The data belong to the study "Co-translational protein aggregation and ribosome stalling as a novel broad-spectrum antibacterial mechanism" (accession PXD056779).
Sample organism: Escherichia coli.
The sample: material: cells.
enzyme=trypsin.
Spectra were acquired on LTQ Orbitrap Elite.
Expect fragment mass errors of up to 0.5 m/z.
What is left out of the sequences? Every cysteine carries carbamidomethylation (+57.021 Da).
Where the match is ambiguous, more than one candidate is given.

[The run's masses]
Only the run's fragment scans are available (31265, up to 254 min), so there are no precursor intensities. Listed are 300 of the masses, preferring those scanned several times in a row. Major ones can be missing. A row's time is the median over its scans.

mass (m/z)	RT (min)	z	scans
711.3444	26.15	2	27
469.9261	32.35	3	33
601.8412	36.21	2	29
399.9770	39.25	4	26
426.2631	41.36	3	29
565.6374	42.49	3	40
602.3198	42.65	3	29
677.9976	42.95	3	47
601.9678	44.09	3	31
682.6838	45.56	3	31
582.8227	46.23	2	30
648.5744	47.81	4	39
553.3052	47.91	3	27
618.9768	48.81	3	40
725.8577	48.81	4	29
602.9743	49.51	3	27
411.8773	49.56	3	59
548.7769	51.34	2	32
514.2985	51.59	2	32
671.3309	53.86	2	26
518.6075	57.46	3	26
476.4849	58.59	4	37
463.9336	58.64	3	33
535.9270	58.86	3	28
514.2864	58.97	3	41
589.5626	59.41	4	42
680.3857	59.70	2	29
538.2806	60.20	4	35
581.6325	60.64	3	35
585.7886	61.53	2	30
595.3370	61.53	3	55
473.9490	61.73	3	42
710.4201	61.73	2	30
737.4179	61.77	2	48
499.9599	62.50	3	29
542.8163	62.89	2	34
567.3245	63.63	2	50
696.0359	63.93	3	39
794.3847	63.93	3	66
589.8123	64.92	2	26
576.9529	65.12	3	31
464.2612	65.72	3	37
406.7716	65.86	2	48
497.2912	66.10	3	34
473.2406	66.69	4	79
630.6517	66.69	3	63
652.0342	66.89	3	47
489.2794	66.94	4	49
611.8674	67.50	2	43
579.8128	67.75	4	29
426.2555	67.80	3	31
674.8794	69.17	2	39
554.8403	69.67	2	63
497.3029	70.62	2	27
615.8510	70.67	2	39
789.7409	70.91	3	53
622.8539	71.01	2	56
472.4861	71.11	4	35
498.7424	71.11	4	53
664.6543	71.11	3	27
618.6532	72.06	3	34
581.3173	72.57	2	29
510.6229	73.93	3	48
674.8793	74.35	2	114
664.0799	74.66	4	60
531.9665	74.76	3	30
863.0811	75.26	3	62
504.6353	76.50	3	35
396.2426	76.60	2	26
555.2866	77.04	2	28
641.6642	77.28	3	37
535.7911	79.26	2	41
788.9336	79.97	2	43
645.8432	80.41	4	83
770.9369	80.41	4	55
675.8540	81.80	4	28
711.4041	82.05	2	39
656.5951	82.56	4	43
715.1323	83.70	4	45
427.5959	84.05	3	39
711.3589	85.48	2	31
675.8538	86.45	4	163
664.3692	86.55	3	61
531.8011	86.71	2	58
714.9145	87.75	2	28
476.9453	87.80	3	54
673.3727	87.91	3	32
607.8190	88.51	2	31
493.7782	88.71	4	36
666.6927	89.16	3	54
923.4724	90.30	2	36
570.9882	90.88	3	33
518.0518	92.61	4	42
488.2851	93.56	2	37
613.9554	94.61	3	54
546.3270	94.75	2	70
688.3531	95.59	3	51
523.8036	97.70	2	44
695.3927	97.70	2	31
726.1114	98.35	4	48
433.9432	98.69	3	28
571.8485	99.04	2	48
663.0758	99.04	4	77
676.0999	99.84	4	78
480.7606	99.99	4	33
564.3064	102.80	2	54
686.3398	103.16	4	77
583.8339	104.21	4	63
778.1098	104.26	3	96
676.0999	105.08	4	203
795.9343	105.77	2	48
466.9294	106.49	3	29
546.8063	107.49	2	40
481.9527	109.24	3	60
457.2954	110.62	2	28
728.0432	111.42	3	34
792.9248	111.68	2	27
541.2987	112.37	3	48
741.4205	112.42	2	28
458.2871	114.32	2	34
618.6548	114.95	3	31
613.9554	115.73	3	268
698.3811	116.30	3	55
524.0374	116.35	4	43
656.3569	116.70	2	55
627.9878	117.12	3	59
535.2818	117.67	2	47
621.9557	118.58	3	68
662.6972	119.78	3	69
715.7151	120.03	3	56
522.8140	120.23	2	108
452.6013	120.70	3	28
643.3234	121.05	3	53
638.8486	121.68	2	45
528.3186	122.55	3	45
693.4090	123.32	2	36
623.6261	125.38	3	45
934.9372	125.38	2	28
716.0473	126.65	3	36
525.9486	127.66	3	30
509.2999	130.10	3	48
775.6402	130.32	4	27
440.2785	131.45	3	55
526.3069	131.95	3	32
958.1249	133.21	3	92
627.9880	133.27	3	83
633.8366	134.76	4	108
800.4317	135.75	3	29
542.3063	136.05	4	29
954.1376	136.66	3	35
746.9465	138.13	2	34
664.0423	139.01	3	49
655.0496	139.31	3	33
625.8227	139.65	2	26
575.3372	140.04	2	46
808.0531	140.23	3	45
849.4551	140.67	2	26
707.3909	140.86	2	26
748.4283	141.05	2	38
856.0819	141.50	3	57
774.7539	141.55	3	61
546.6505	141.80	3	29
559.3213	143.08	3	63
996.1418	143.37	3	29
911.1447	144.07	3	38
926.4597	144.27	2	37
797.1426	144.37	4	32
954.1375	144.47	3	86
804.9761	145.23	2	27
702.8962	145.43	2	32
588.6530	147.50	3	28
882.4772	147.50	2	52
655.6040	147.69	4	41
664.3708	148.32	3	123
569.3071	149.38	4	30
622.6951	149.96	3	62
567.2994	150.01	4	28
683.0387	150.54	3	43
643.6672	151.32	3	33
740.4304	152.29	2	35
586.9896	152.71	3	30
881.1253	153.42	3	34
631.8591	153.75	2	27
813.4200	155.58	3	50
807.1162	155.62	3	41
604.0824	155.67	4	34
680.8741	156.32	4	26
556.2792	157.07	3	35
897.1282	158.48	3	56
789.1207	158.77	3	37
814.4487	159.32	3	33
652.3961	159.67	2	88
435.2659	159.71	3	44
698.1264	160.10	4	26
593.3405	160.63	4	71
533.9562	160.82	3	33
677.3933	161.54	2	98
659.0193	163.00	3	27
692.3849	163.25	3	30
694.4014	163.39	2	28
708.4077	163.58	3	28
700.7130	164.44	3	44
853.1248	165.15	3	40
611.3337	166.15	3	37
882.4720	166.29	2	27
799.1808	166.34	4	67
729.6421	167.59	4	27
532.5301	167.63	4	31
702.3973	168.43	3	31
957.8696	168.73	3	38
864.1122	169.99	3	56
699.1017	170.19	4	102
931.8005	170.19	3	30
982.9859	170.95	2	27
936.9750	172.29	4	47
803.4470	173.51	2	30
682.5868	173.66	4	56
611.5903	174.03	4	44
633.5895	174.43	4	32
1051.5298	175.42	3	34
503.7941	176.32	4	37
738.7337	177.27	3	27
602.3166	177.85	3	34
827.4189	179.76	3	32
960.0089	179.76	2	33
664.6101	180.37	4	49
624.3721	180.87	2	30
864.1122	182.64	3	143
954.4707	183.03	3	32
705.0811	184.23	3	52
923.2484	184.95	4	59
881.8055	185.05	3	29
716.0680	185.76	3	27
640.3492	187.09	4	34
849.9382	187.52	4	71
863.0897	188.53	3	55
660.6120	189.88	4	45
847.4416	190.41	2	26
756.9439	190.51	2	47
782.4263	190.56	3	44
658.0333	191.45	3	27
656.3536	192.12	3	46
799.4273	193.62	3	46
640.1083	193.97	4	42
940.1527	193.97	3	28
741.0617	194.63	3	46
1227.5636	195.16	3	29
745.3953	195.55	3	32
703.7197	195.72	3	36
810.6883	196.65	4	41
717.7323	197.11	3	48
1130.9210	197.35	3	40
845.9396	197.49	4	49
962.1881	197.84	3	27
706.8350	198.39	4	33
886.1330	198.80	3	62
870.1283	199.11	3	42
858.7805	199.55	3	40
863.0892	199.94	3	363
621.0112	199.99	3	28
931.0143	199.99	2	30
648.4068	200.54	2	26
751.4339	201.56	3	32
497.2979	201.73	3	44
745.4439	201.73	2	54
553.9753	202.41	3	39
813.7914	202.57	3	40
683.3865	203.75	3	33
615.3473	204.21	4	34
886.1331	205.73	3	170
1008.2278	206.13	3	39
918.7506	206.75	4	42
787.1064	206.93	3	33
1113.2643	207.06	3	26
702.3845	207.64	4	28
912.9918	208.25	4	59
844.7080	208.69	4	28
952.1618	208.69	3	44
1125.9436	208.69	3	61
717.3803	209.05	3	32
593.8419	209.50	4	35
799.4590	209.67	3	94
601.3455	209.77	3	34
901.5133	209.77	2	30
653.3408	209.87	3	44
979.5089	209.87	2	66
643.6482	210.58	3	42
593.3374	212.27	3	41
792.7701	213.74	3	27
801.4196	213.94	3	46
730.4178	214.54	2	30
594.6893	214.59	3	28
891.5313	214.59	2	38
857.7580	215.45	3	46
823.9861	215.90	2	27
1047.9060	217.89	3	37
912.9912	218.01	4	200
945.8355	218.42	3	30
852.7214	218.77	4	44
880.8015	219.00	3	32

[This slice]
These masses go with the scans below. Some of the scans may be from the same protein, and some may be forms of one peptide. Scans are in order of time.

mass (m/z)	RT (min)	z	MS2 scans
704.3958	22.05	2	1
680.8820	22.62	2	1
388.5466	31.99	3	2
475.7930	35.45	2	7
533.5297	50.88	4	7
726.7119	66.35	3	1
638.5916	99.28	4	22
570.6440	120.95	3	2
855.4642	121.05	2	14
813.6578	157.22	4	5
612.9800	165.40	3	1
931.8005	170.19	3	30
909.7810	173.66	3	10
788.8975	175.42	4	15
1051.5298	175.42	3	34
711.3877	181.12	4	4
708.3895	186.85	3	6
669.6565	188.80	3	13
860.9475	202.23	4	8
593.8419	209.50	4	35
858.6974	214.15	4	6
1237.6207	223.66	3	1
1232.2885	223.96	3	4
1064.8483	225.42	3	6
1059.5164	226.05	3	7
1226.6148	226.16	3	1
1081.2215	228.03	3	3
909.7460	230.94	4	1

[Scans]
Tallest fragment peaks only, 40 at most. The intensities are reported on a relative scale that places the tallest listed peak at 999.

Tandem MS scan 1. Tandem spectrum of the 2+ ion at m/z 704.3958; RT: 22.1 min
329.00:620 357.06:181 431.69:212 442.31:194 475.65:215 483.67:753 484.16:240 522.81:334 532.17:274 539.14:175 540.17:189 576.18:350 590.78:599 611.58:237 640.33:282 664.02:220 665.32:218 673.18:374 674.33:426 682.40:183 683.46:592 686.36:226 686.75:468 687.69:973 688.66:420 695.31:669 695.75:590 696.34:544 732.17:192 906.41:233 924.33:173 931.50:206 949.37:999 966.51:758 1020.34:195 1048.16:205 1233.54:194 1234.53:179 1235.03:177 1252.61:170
Explained peaks:
732.17 y7
966.51 y9
483.67 y9^2+
540.17 y10^2+
640.33 y12^2+
329.00 b4
442.31 b5
539.14 b6
1233.54 b13
695.31 p-18^2+
1234.53 b13 isotope
Proposed peptide: GATVLPHGTGRSVR - very likely, 90%

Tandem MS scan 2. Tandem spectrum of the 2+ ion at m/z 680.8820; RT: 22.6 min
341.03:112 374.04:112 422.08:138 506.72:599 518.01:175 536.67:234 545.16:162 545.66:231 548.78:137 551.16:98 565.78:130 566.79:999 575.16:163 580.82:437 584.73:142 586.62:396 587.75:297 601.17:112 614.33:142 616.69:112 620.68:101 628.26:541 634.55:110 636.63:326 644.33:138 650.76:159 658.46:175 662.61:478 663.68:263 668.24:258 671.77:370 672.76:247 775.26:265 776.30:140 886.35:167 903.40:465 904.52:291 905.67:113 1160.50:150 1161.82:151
Explained peaks:
575.16 y5
775.26 y7
903.40 y8
545.16 y10^2+
1160.50 y11
580.82 y11^2+
886.35 y8-17
341.03 b4-18
668.24 b7-17
671.77 p-18^2+
776.30 y7 isotope
904.52 y8 isotope
Proposed peptide: VTASVQVTNTGKR - very likely, 90%

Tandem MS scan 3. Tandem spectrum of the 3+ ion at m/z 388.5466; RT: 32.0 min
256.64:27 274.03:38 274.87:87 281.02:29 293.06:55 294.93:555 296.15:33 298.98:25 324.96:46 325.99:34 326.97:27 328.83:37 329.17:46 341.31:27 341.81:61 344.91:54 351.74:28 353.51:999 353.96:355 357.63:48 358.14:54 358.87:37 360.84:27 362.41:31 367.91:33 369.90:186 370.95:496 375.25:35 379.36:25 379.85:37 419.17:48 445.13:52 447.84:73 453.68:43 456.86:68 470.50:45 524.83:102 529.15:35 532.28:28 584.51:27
Explained peaks: -
Proposed peptide: unknown

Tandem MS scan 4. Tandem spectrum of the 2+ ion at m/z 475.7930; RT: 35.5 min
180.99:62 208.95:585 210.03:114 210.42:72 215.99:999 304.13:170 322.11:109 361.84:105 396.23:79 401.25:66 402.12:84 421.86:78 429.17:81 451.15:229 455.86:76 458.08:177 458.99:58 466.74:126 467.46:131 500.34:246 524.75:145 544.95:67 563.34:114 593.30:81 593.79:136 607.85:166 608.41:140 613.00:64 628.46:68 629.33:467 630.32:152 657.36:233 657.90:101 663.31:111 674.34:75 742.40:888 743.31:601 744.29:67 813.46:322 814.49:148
Explained peaks:
401.25 y3
500.34 y4
629.33 y5
742.40 y6
813.46 y7
208.95 b2
322.11 b3
451.15 b4
663.31 b6
304.13 b3-18
180.99 a2
466.74 p-18^2+
630.32 y5 isotope
814.49 y7 isotope
Proposed peptide: HAIEVLIR - near certain, 99%

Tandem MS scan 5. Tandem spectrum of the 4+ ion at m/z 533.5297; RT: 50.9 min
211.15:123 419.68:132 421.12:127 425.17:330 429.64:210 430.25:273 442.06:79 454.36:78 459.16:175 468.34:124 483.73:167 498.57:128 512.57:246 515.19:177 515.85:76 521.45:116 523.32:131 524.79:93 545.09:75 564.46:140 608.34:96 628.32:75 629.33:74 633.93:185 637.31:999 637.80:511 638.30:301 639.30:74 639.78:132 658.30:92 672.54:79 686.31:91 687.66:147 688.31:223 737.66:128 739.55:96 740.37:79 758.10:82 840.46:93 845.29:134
Explained peaks:
483.73 y8^2+
637.31 y11^2+
688.31 y12^2+
459.16 y12^3+
737.66 y13^2+
845.29 y15^2+
639.78 y17^3+
442.06 b4
658.30 b6
628.32 y11-18^2+
840.46 b8-18
425.17 b4-17 or y11^3+
Proposed peptide: ITNITDVTPIPHN(deam)GCRPPK - toss-up, 40%

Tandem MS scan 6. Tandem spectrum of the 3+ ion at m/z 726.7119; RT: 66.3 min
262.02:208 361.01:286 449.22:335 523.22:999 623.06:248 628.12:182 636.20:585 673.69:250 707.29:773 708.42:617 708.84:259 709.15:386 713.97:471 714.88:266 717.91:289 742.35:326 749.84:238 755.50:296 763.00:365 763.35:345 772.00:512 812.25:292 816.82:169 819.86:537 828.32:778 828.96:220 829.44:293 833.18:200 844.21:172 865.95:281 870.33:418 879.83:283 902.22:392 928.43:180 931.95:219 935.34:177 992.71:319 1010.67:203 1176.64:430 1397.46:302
Explained peaks:
262.02 y2
523.22 y4
636.20 y5
707.29 y6
812.25 y16^2+
623.06 b14^2+
772.00 b17^2+
828.32 b18^2+
763.00 b17-18^2+
673.69 y13-18^2+ or y13-17^2+
Proposed peptide: GGIKVTTASVASDGNLAITCSR - very likely, 90%

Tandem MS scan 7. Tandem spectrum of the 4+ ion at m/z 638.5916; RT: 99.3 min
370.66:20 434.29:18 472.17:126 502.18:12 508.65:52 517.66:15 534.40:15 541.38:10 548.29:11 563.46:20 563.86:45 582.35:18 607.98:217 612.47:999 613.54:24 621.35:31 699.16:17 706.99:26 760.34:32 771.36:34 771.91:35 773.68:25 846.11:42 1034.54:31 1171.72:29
Explained peaks:
1034.54 y18^2+
612.47 y10^2+ or y16-18^3+
Proposed peptide: AQGVQLTAKLGYPITDDLDIYTR - toss-up, 60%

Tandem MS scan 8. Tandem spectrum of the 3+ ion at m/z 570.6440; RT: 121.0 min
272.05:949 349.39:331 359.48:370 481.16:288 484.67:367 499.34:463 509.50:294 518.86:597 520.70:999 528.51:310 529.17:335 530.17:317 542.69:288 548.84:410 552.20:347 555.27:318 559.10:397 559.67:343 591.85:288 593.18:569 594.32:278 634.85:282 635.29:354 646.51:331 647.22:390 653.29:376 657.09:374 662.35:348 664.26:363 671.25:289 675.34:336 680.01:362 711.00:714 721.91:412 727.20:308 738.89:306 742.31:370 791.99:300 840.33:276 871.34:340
Explained peaks:
272.05 y2
671.25 y6
742.31 y7
591.85 y12^2+
840.33 b8
484.67 b10^2+
520.70 b11^2+
548.84 b12^2+
662.35 b14^2+
Proposed peptide: LATELALQGAAGNIDPR - very likely, 90%

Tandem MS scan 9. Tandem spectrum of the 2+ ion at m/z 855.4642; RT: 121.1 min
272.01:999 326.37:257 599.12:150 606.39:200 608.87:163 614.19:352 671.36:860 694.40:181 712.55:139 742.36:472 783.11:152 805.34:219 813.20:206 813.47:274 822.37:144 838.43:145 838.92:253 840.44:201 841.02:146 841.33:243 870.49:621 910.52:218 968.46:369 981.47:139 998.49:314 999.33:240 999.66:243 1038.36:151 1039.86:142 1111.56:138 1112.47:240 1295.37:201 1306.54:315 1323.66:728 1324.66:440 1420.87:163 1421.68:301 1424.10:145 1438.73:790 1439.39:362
Same neutral mass as scan 8, in a different charge state and at about the same time. The peaks in common include that scan's b8, y2, y6 and y7.
Explained peaks:
272.01 y2
614.19 y5
671.36 y6
742.36 y7
813.47 y8
870.49 y9
998.49 y10
1111.56 y11
599.12 b6
712.55 b7
840.44 b8
968.46 b10
1323.66 b14
1438.73 b15
981.47 y10-17
694.40 b7-18
822.37 b8-18
1420.87 b15-18
1421.68 b15-17
999.33 y10 isotope
1324.66 b14 isotope
Proposed peptide: LATELALQGAAGNIDPR - near certain, 99%

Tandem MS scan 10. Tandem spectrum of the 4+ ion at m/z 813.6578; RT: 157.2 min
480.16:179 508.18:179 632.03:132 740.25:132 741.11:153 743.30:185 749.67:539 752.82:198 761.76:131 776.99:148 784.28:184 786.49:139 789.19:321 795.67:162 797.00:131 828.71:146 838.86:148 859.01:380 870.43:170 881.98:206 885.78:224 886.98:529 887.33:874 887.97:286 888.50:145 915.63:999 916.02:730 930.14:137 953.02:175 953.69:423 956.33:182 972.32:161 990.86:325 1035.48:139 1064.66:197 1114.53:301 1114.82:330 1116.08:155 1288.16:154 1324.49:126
Explained peaks:
838.86 y15^2+
887.33 y16^2+
990.86 y18^2+
1114.82 y20^2+
859.01 y23^3+
915.63 y25^3+
508.18 b5
740.25 b14^2+
789.19 b15^2+
786.49 b23^3+
1324.49 b13-18
480.16 a5
Proposed peptide: AGEHIGICSVCSAHPLVIEAALAFDRNSTR - very likely, 90%

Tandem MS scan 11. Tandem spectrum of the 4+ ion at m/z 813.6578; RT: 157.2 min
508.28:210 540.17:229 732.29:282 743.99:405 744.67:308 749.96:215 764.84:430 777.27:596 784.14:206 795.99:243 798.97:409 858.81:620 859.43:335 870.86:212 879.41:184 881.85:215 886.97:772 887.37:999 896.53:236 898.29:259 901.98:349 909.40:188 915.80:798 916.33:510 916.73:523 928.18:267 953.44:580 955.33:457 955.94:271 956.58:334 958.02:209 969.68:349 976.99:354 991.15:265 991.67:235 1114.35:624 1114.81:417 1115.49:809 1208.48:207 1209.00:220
The same precursor as scan 10 and at about the same time. Shared peaks include that scan's b5, y16^2+, y18^2+, y20^2+, y23^3+ and y25^3+.
Explained peaks:
732.29 y13^2+
887.37 y16^2+
955.33 y17^2+
991.15 y18^2+
1114.35 y20^2+
858.81 y23^3+
896.53 y24^3+
915.80 y25^3+
953.44 y26^3+
508.28 b5
Proposed peptide: AGEHIGICSVCSAHPLVIEAALAFDRNSTR - very likely, 90%

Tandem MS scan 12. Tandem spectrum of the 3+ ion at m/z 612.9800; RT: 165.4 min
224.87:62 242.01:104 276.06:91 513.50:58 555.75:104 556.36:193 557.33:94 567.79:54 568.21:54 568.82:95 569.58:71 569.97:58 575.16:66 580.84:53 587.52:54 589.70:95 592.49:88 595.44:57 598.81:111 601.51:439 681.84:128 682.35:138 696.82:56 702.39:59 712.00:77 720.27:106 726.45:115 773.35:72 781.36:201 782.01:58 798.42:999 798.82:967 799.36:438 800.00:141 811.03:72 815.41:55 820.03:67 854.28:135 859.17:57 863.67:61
Explained peaks:
276.06 y2
702.39 y6
815.41 y7
589.70 y10^2+
798.42 y14^2+
242.01 b2
781.36 b14^2+
580.84 y10-18^2+
Proposed peptide: LQGFNVLSYLSSHDTR - very likely, 90%

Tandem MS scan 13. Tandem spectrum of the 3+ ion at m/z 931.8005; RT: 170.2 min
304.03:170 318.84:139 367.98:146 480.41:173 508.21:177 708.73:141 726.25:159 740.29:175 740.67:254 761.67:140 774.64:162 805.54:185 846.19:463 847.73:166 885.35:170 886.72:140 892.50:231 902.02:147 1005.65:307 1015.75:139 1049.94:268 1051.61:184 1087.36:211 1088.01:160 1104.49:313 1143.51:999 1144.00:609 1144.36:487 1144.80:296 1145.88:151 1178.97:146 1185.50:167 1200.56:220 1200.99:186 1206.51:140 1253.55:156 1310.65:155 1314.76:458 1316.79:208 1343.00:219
Explained peaks:
892.50 y8
1005.65 y9
1104.49 y10
1314.76 y12
726.25 y13^2+
805.54 y15^2+
885.35 y16^2+
740.67 b14^2+
1051.61 b20^2+
1087.36 b21^2+
1178.97 b23^2+
1253.55 b12-18
508.21 y4 or b5
1143.51 y21^2+ or b22^2+
1200.56 y22^2+ or y11-17
Proposed peptide: AGEHIGICSVCSAHPLVIEAALAFDR - near certain, 99%

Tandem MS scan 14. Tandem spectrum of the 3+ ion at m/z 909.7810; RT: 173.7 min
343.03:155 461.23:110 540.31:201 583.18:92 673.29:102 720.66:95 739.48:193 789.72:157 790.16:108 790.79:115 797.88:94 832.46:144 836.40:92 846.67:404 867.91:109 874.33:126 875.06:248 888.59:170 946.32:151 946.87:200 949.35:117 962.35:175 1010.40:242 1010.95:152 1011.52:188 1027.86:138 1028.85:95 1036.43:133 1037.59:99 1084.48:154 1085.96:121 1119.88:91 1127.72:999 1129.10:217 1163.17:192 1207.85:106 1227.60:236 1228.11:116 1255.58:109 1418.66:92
Explained peaks:
461.23 y4
673.29 y6
836.40 y7
1036.43 y9
962.35 y16^2+
1010.40 y17^2+
1127.72 y19^2+
1227.60 y21^2+
846.67 b14^2+
946.87 b16^2+
1027.86 b17^2+
1084.48 b18^2+
1255.58 b21^2+
343.03 b3-18
874.33 b8-18
789.72 b13^2+ or y20^3+
1037.59 y9 isotope
Proposed peptide: ICSIPHPSYHEEQLAEYIVGWAK - near certain, 99%

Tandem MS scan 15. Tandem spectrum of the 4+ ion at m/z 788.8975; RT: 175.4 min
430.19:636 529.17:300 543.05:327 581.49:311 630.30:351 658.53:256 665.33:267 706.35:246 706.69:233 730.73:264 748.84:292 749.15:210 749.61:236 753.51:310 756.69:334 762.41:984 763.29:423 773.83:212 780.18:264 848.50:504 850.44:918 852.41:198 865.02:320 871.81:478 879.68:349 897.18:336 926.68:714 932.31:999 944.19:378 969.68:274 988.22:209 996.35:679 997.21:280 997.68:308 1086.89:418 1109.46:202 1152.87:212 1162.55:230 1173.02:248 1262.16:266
Explained peaks:
430.19 y4
543.05 y5
630.30 y6
850.44 y8
581.49 y11^2+
748.84 y14^2+
871.81 y17^2+
706.69 b13^2+
756.69 b14^2+
879.68 b17^2+
996.35 b19^2+
1262.16 b24^2+
Proposed peptide: FTDAQGNQHEGIITSGTFSPTLGYSIALAR - very likely, 90%

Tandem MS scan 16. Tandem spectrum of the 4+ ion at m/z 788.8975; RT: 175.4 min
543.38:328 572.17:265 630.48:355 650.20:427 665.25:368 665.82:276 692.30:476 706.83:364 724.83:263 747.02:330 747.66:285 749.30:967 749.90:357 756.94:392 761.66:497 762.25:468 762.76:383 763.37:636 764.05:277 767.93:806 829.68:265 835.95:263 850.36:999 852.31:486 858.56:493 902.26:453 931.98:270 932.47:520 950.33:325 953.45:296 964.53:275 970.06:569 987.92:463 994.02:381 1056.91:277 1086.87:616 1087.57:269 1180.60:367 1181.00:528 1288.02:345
The same precursor as scan 15 and at about the same time. Recurring here: that scan's b14^2+, y5, y6 and y8.
Explained peaks:
543.38 y5
630.48 y6
850.36 y8
756.94 b14^2+
1181.00 b23^2+
Proposed peptide: FTDAQGNQHEGIITSGTFSPTLGYSIALAR - very likely, 90%

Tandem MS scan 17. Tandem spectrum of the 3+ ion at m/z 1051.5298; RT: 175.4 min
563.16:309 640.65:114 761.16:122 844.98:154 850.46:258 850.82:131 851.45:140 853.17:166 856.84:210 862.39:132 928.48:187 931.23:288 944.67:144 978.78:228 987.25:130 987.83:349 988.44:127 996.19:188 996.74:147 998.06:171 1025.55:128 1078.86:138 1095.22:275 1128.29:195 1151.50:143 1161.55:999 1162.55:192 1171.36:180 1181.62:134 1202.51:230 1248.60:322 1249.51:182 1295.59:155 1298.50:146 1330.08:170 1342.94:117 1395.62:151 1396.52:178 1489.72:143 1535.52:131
Explained peaks:
850.46 y8
1161.55 y11
1248.60 y12
928.48 y18^2+
1295.59 y25^2+
563.16 b5
1128.29 b10
1298.50 b12
1489.72 b29^2+
862.39 b8 or y17-18^2+
987.83 b19-18^2+ or b19-17^2+
1395.62 y13 or y27^2+
1162.55 y11 isotope
1249.51 y12 isotope
Proposed peptide: FTDAQGNQHEGIITSGTFSPTLGYSIALAR - very likely, 90%

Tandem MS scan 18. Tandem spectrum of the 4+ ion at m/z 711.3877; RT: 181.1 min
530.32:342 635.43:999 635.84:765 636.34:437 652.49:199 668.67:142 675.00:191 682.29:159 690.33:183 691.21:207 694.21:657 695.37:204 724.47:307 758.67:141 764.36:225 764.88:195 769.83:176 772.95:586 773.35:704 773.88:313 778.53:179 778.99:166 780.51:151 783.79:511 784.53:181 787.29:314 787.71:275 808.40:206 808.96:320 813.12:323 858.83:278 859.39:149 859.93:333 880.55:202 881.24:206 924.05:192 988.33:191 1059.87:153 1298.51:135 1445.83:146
Explained peaks:
530.32 y9^2+
635.43 y11^2+
773.35 y13^2+
808.40 y14^2+
858.83 y15^2+
780.51 b8
1298.51 b13
787.29 b15^2+
778.53 b15-18^2+
Proposed peptide: KPGLTLGIGCETAQFPLPQVGKDLFR - very likely, 90%

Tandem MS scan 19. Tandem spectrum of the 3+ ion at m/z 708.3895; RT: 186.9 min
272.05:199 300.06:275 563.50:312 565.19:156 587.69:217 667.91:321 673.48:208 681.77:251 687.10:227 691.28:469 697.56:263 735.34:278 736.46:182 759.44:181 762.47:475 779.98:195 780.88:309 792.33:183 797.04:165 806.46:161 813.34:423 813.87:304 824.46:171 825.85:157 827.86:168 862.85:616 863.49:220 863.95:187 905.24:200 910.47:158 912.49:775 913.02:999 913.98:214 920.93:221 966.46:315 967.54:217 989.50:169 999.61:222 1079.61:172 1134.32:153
Explained peaks:
563.50 y5
691.28 y6
762.47 y7
966.46 y9
1079.61 y10
813.34 y15^2+
862.85 y16^2+
912.49 y17^2+
300.06 b2
681.77 b12^2+
780.88 b14^2+
824.46 b15^2+
989.50 b18^2+
272.05 a2
967.54 y9 isotope
Proposed peptide: WLVVGDKFVLGFAQSTVEK - near certain, 99%

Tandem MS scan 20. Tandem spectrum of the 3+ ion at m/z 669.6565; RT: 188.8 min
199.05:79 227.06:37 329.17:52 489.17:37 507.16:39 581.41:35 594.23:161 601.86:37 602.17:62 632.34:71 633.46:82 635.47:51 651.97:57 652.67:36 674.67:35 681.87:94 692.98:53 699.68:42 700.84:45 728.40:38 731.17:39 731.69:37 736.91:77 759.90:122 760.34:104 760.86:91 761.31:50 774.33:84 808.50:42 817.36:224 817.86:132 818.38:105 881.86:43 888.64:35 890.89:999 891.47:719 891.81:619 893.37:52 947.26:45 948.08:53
Explained peaks:
507.16 y4
581.41 y9^2+
681.87 y11^2+
759.90 y13^2+
817.36 y14^2+
890.89 y15^2+
594.23 y15^3+
227.06 b2
888.64 b15^2+
329.17 y3-18
Proposed peptide: IIFDGVNSAFHLWCN(deam)GR - toss-up, 55% / IIFDGVN(deam)SAFHLWCNGR - toss-up, 40%
Positional isomers that this scan does not fully resolve.

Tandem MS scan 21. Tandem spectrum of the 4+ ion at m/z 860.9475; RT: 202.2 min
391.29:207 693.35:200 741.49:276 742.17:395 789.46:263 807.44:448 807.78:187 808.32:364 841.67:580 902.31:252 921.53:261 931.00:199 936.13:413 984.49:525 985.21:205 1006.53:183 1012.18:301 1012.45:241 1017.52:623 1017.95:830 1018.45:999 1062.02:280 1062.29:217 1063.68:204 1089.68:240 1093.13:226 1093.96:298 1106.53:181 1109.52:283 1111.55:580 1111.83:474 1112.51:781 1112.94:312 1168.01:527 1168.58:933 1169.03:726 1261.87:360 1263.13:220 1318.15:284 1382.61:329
Explained peaks:
391.29 y3
807.44 y7
1106.53 y9
984.49 y26^3+
1109.52 b11
1382.61 b13
1062.02 b20^2+
1111.55 b21^2+
741.49 b21^3+
1168.01 b22^2+
1318.15 b24^2+
1017.52 b28^3+
Proposed peptide: ASFALQGAHLLSWKPAGEEEVLWLSNNTPFK - very likely, 90%

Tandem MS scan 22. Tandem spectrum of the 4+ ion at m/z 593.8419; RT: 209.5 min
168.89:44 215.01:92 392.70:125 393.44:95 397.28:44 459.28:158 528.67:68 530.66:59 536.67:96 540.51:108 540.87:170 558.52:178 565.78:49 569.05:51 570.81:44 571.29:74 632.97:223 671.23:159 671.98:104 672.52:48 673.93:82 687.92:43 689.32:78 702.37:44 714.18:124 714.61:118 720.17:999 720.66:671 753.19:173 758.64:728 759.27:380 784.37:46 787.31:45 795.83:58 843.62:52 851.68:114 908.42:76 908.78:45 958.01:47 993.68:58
Explained peaks:
459.28 y4
759.27 y7
558.52 y10^2+
672.52 y12^2+
958.01 b17^2+
720.66 b13-18^2+ or b7-18
Proposed peptide: WGVGKPLYQDLISRTKAALQK - very likely, 90%

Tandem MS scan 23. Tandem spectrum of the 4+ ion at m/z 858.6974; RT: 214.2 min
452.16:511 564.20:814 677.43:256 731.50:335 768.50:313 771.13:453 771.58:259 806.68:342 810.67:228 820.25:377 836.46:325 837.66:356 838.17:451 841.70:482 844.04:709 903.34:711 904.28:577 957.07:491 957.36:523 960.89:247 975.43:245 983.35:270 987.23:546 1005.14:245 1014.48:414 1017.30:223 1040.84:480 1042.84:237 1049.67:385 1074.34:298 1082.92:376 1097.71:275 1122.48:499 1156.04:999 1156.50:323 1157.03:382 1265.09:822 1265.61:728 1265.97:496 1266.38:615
Explained peaks:
564.20 y5
677.43 y6
903.34 y8
1082.92 b19^2+
1156.04 b20^2+
771.13 b20^3+
820.25 b21^3+
1265.09 b22^2+
844.04 b22^3+
957.07 b25^3+
1074.34 b19-17^2+
Proposed peptide: VEAGVIKDQLNQYLKPFGYFFAPELSTSNR - very likely, 90%

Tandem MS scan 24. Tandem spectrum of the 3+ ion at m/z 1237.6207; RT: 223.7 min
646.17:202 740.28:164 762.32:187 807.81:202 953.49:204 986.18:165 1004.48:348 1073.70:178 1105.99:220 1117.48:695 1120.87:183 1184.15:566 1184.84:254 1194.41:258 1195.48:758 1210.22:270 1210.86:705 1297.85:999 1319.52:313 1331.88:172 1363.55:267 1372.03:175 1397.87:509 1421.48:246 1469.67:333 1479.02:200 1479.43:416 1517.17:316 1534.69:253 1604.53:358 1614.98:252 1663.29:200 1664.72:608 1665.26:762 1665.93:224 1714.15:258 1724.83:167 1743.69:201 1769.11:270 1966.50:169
Explained peaks:
762.32 y6
1004.48 y8
1117.48 y9
1120.87 y18^2+
1184.84 y19^2+
1372.03 y22^2+
1421.48 y23^2+
1534.69 y25^2+
1664.72 y27^2+
1714.15 y28^2+
1297.85 b22^2+
1769.11 b30^2+
646.17 y5-17
740.28 b7-17
1614.98 b14-17
Proposed peptide: QVGVPYIIVFLNKCDM(ox)VDDEELLELVEMEVR - very likely, 90%

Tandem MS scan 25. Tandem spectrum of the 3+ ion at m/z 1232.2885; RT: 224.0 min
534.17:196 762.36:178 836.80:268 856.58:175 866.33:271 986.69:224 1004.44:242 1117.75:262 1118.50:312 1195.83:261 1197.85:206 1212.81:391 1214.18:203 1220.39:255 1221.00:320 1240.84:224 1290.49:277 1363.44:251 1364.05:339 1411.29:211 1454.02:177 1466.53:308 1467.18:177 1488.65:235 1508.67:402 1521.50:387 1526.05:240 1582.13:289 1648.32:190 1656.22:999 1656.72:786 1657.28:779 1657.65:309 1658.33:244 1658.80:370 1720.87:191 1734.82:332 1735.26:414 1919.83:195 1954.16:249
Against scan 24, this peptide measures about 16.00 Da lighter. The peaks in common include scan 24's y6, y8 and y9. Moved by the same mass, divided by the ion's charge: scan 24's y22^2+ to 1364.05.
Explained peaks:
534.17 y4
762.36 y6
1004.44 y8
1117.75 y9
1488.65 y12
1290.49 y21^2+
1364.05 y22^2+
1526.05 y25^2+
1656.22 y27^2+
1734.82 y29^2+
1467.18 b25^2+
Proposed peptide: QVGVPYIIVFLNKCDMVDDEELLELVEMEVR - very likely, 90%

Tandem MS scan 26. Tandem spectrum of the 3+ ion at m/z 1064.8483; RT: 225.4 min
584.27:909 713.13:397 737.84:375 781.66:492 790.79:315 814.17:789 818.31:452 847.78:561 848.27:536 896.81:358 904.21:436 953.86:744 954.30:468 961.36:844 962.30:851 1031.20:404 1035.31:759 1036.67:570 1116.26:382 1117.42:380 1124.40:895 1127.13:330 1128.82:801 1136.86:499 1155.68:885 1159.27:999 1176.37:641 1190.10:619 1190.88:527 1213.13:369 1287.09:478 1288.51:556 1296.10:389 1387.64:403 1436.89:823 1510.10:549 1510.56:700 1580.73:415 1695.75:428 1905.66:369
Explained peaks:
584.27 y4
713.13 y5
814.17 y6
961.36 y7
1124.40 y8
1128.82 y19^2+
1580.73 b16
790.79 b16^2+
847.78 b17^2+
904.21 b18^2+
953.86 b19^2+
1035.31 b20^2+
1190.10 b22^2+
1510.10 b27^2+
848.27 b8-18
1296.10 b24-18^2+
Proposed peptide: ALYSGM(ox)LNASGGVIDDLIVYYFTEDFFR - very likely, 90%

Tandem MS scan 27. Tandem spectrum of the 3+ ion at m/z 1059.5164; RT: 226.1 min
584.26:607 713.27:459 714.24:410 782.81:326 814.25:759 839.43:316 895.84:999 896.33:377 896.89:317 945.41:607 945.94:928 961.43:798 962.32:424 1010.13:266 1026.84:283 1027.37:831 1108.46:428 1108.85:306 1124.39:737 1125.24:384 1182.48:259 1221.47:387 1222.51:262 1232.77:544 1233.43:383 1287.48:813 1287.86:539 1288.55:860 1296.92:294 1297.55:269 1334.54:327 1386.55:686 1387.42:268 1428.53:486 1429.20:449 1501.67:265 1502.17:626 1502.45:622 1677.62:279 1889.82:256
Compared with scan 26, the neutral mass is about 16.00 Da lighter. Shared peaks include scan 26's y4, y5, y6, y7 and y8. Shifted by that mass, divided by the ion's charge: that scan's b16^2+ to 782.81, b17^2+ to 839.43, b18^2+ to 895.84, b19^2+ to 945.94, b20^2+ to 1026.84.
Explained peaks:
584.26 y4
713.27 y5
814.25 y6
961.43 y7
1124.39 y8
1287.48 y9
1386.55 y10
1221.47 b13
1334.54 b14
782.81 b16^2+
1677.62 b17
839.43 b17^2+
895.84 b18^2+
1889.82 b19
945.94 b19^2+
1026.84 b20^2+
1108.46 b21^2+
1182.48 b22^2+
1232.77 b23^2+
1296.92 b24^2+
1428.53 b26^2+
1502.17 b27^2+
962.32 y7 isotope
1125.24 y8 isotope
1222.51 b13 isotope
1387.42 y10 isotope
Proposed peptide: ALYSGMLNASGGVIDDLIVYYFTEDFFR - very likely, 90%

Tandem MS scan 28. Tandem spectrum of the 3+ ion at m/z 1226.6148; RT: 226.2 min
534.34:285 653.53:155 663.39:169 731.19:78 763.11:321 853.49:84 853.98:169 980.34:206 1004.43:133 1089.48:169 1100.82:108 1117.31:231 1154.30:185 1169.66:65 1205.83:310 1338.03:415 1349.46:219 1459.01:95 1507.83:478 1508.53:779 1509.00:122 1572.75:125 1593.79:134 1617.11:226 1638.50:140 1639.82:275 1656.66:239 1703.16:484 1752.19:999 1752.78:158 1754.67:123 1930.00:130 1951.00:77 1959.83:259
Against scan 25, the neutral mass is about 17.02 Da lighter. Recurring here: that scan's y4, y8, y9 and y27^2+. Shifted by that mass, divided by the ion's charge: scan 25's b25^2+ to 1459.01.
Explained peaks:
534.34 y4
663.39 y5
1004.43 y8
1117.31 y9
1656.66 y27^2+
853.49 b8
1959.83 b17
1338.03 b23^2+
1459.01 b25^2+
1508.53 b26^2+
1572.75 b27^2+
1638.50 b28^2+
1703.16 b29^2+
1752.19 b30^2+
980.34 y24^3+ or b17^2+
Proposed peptide: (pyro)-QVGVPYIIVFLNKCDMVDDEELLELVEMEVR - very likely, 90%

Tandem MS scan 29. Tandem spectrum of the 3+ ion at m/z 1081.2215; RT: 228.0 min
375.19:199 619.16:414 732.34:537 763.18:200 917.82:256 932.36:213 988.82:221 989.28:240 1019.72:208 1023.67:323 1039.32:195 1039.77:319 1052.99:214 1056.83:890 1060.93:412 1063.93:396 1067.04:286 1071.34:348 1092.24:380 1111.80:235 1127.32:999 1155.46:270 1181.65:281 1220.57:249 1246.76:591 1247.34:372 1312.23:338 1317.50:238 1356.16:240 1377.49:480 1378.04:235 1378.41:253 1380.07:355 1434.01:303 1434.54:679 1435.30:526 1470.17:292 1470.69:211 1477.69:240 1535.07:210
Explained peaks:
375.19 y3
619.16 y5
932.36 y8
1019.72 y9
1220.57 y22^2+
989.28 b20^2+
1111.80 b22^2+
1155.46 b23^2+
1312.23 b26^2+
1377.49 b27^2+
1434.54 b28^2+
1470.17 b29^2+
732.34 y6 or b8
1246.76 b25-18^2+ or y23-18^2+
Proposed peptide: QAGIGFSAAPGCNAIAVVEYVFSSLLMLAER - toss-up, 60%

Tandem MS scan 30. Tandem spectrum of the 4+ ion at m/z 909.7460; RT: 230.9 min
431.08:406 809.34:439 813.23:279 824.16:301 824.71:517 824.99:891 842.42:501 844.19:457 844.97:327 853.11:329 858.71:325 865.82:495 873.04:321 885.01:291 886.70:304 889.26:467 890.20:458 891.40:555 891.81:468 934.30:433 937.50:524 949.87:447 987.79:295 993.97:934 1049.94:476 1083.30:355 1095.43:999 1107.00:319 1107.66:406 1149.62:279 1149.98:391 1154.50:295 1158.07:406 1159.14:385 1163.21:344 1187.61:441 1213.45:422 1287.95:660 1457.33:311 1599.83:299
Explained peaks:
1107.66 y21^2+
889.26 b17^2+
937.50 b18^2+
1095.43 b22^2+
1457.33 b30^2+
813.23 y24-18^3+
Proposed peptide: DRASYAFALVSVAAIIQPDGSGRVALGGVAHKPWR - very likely, 90%

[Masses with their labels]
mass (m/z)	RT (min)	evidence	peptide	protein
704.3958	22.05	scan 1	GATVLPHGTGRSVR	rplA
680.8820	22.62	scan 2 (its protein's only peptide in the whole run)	VTASVQVTNTGKR	bglX (rests on one peptide)
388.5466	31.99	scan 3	not assigned	-
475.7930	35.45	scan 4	HAIEVLIR	galS
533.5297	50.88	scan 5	ITNITDVTPIPHN(deam)GCRPPK (only a guess)	rpsK, if the peptide is right
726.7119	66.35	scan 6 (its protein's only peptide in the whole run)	GGIKVTTASVASDGNLAITCSR	yajL (rests on one peptide)
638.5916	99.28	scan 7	AQGVQLTAKLGYPITDDLDIYTR (uncertain)	ompA, if the peptide is right
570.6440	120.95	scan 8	LATELALQGAAGNIDPR	galS
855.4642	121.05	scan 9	LATELALQGAAGNIDPR	galS
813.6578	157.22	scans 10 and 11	AGEHIGICSVCSAHPLVIEAALAFDRNSTR	gatZ
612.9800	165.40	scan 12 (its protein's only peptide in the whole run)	LQGFNVLSYLSSHDTR	malS (rests on one peptide)
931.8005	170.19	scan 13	AGEHIGICSVCSAHPLVIEAALAFDR	gatZ
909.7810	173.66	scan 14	ICSIPHPSYHEEQLAEYIVGWAK	pepD
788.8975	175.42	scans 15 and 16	FTDAQGNQHEGIITSGTFSPTLGYSIALAR	gcvT
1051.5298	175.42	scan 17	FTDAQGNQHEGIITSGTFSPTLGYSIALAR	gcvT
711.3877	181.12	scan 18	KPGLTLGIGCETAQFPLPQVGKDLFR	gshA
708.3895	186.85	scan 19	WLVVGDKFVLGFAQSTVEK	gldA
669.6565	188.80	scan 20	IIFDGVNSAFHLWCN(deam)GR (site uncertain)	lacZ
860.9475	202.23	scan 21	ASFALQGAHLLSWKPAGEEEVLWLSNNTPFK	yeaD
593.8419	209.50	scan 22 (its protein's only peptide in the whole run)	WGVGKPLYQDLISRTKAALQK	9-O-acetyl-N-acetylneuraminic acid deacetylase (A0AAN1AIZ4) (rests on one peptide)
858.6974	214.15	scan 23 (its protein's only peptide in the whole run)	VEAGVIKDQLNQYLKPFGYFFAPELSTSNR	ydiJ (rests on one peptide)
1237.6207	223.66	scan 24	QVGVPYIIVFLNKCDM(ox)VDDEELLELVEMEVR	tufA
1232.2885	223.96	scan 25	QVGVPYIIVFLNKCDMVDDEELLELVEMEVR	tufA
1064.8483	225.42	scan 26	ALYSGM(ox)LNASGGVIDDLIVYYFTEDFFR	gcvT
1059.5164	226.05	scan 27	ALYSGMLNASGGVIDDLIVYYFTEDFFR	gcvT
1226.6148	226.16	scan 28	(pyro)-QVGVPYIIVFLNKCDMVDDEELLELVEMEVR	tufA
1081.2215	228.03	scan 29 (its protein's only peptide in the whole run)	QAGIGFSAAPGCNAIAVVEYVFSSLLMLAER (uncertain)	pdxB, if the peptide is right (rests on one peptide)
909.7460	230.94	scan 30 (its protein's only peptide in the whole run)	DRASYAFALVSVAAIIQPDGSGRVALGGVAHKPWR	paoB (rests on one peptide)

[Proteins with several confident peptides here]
- Scans 4, 8 and 9: 2 peptides of HTH-type transcriptional regulator GalS (galS, P25748). These scans cover residues 106-113 and 298-314 of its 346 residues.
- Scans 10, 11 and 13: 2 peptides of D-tagatose-1,6-bisphosphate aldolase subunit GatZ (gatZ, P0C8J8). These scans cover residues 10-39 of its 420 residues.
- Scans 15, 16, 17, 26 and 27: 2 peptides of Aminomethyltransferase (gcvT, P27248). These scans cover residues 83-110 and 300-329 of its 364 residues.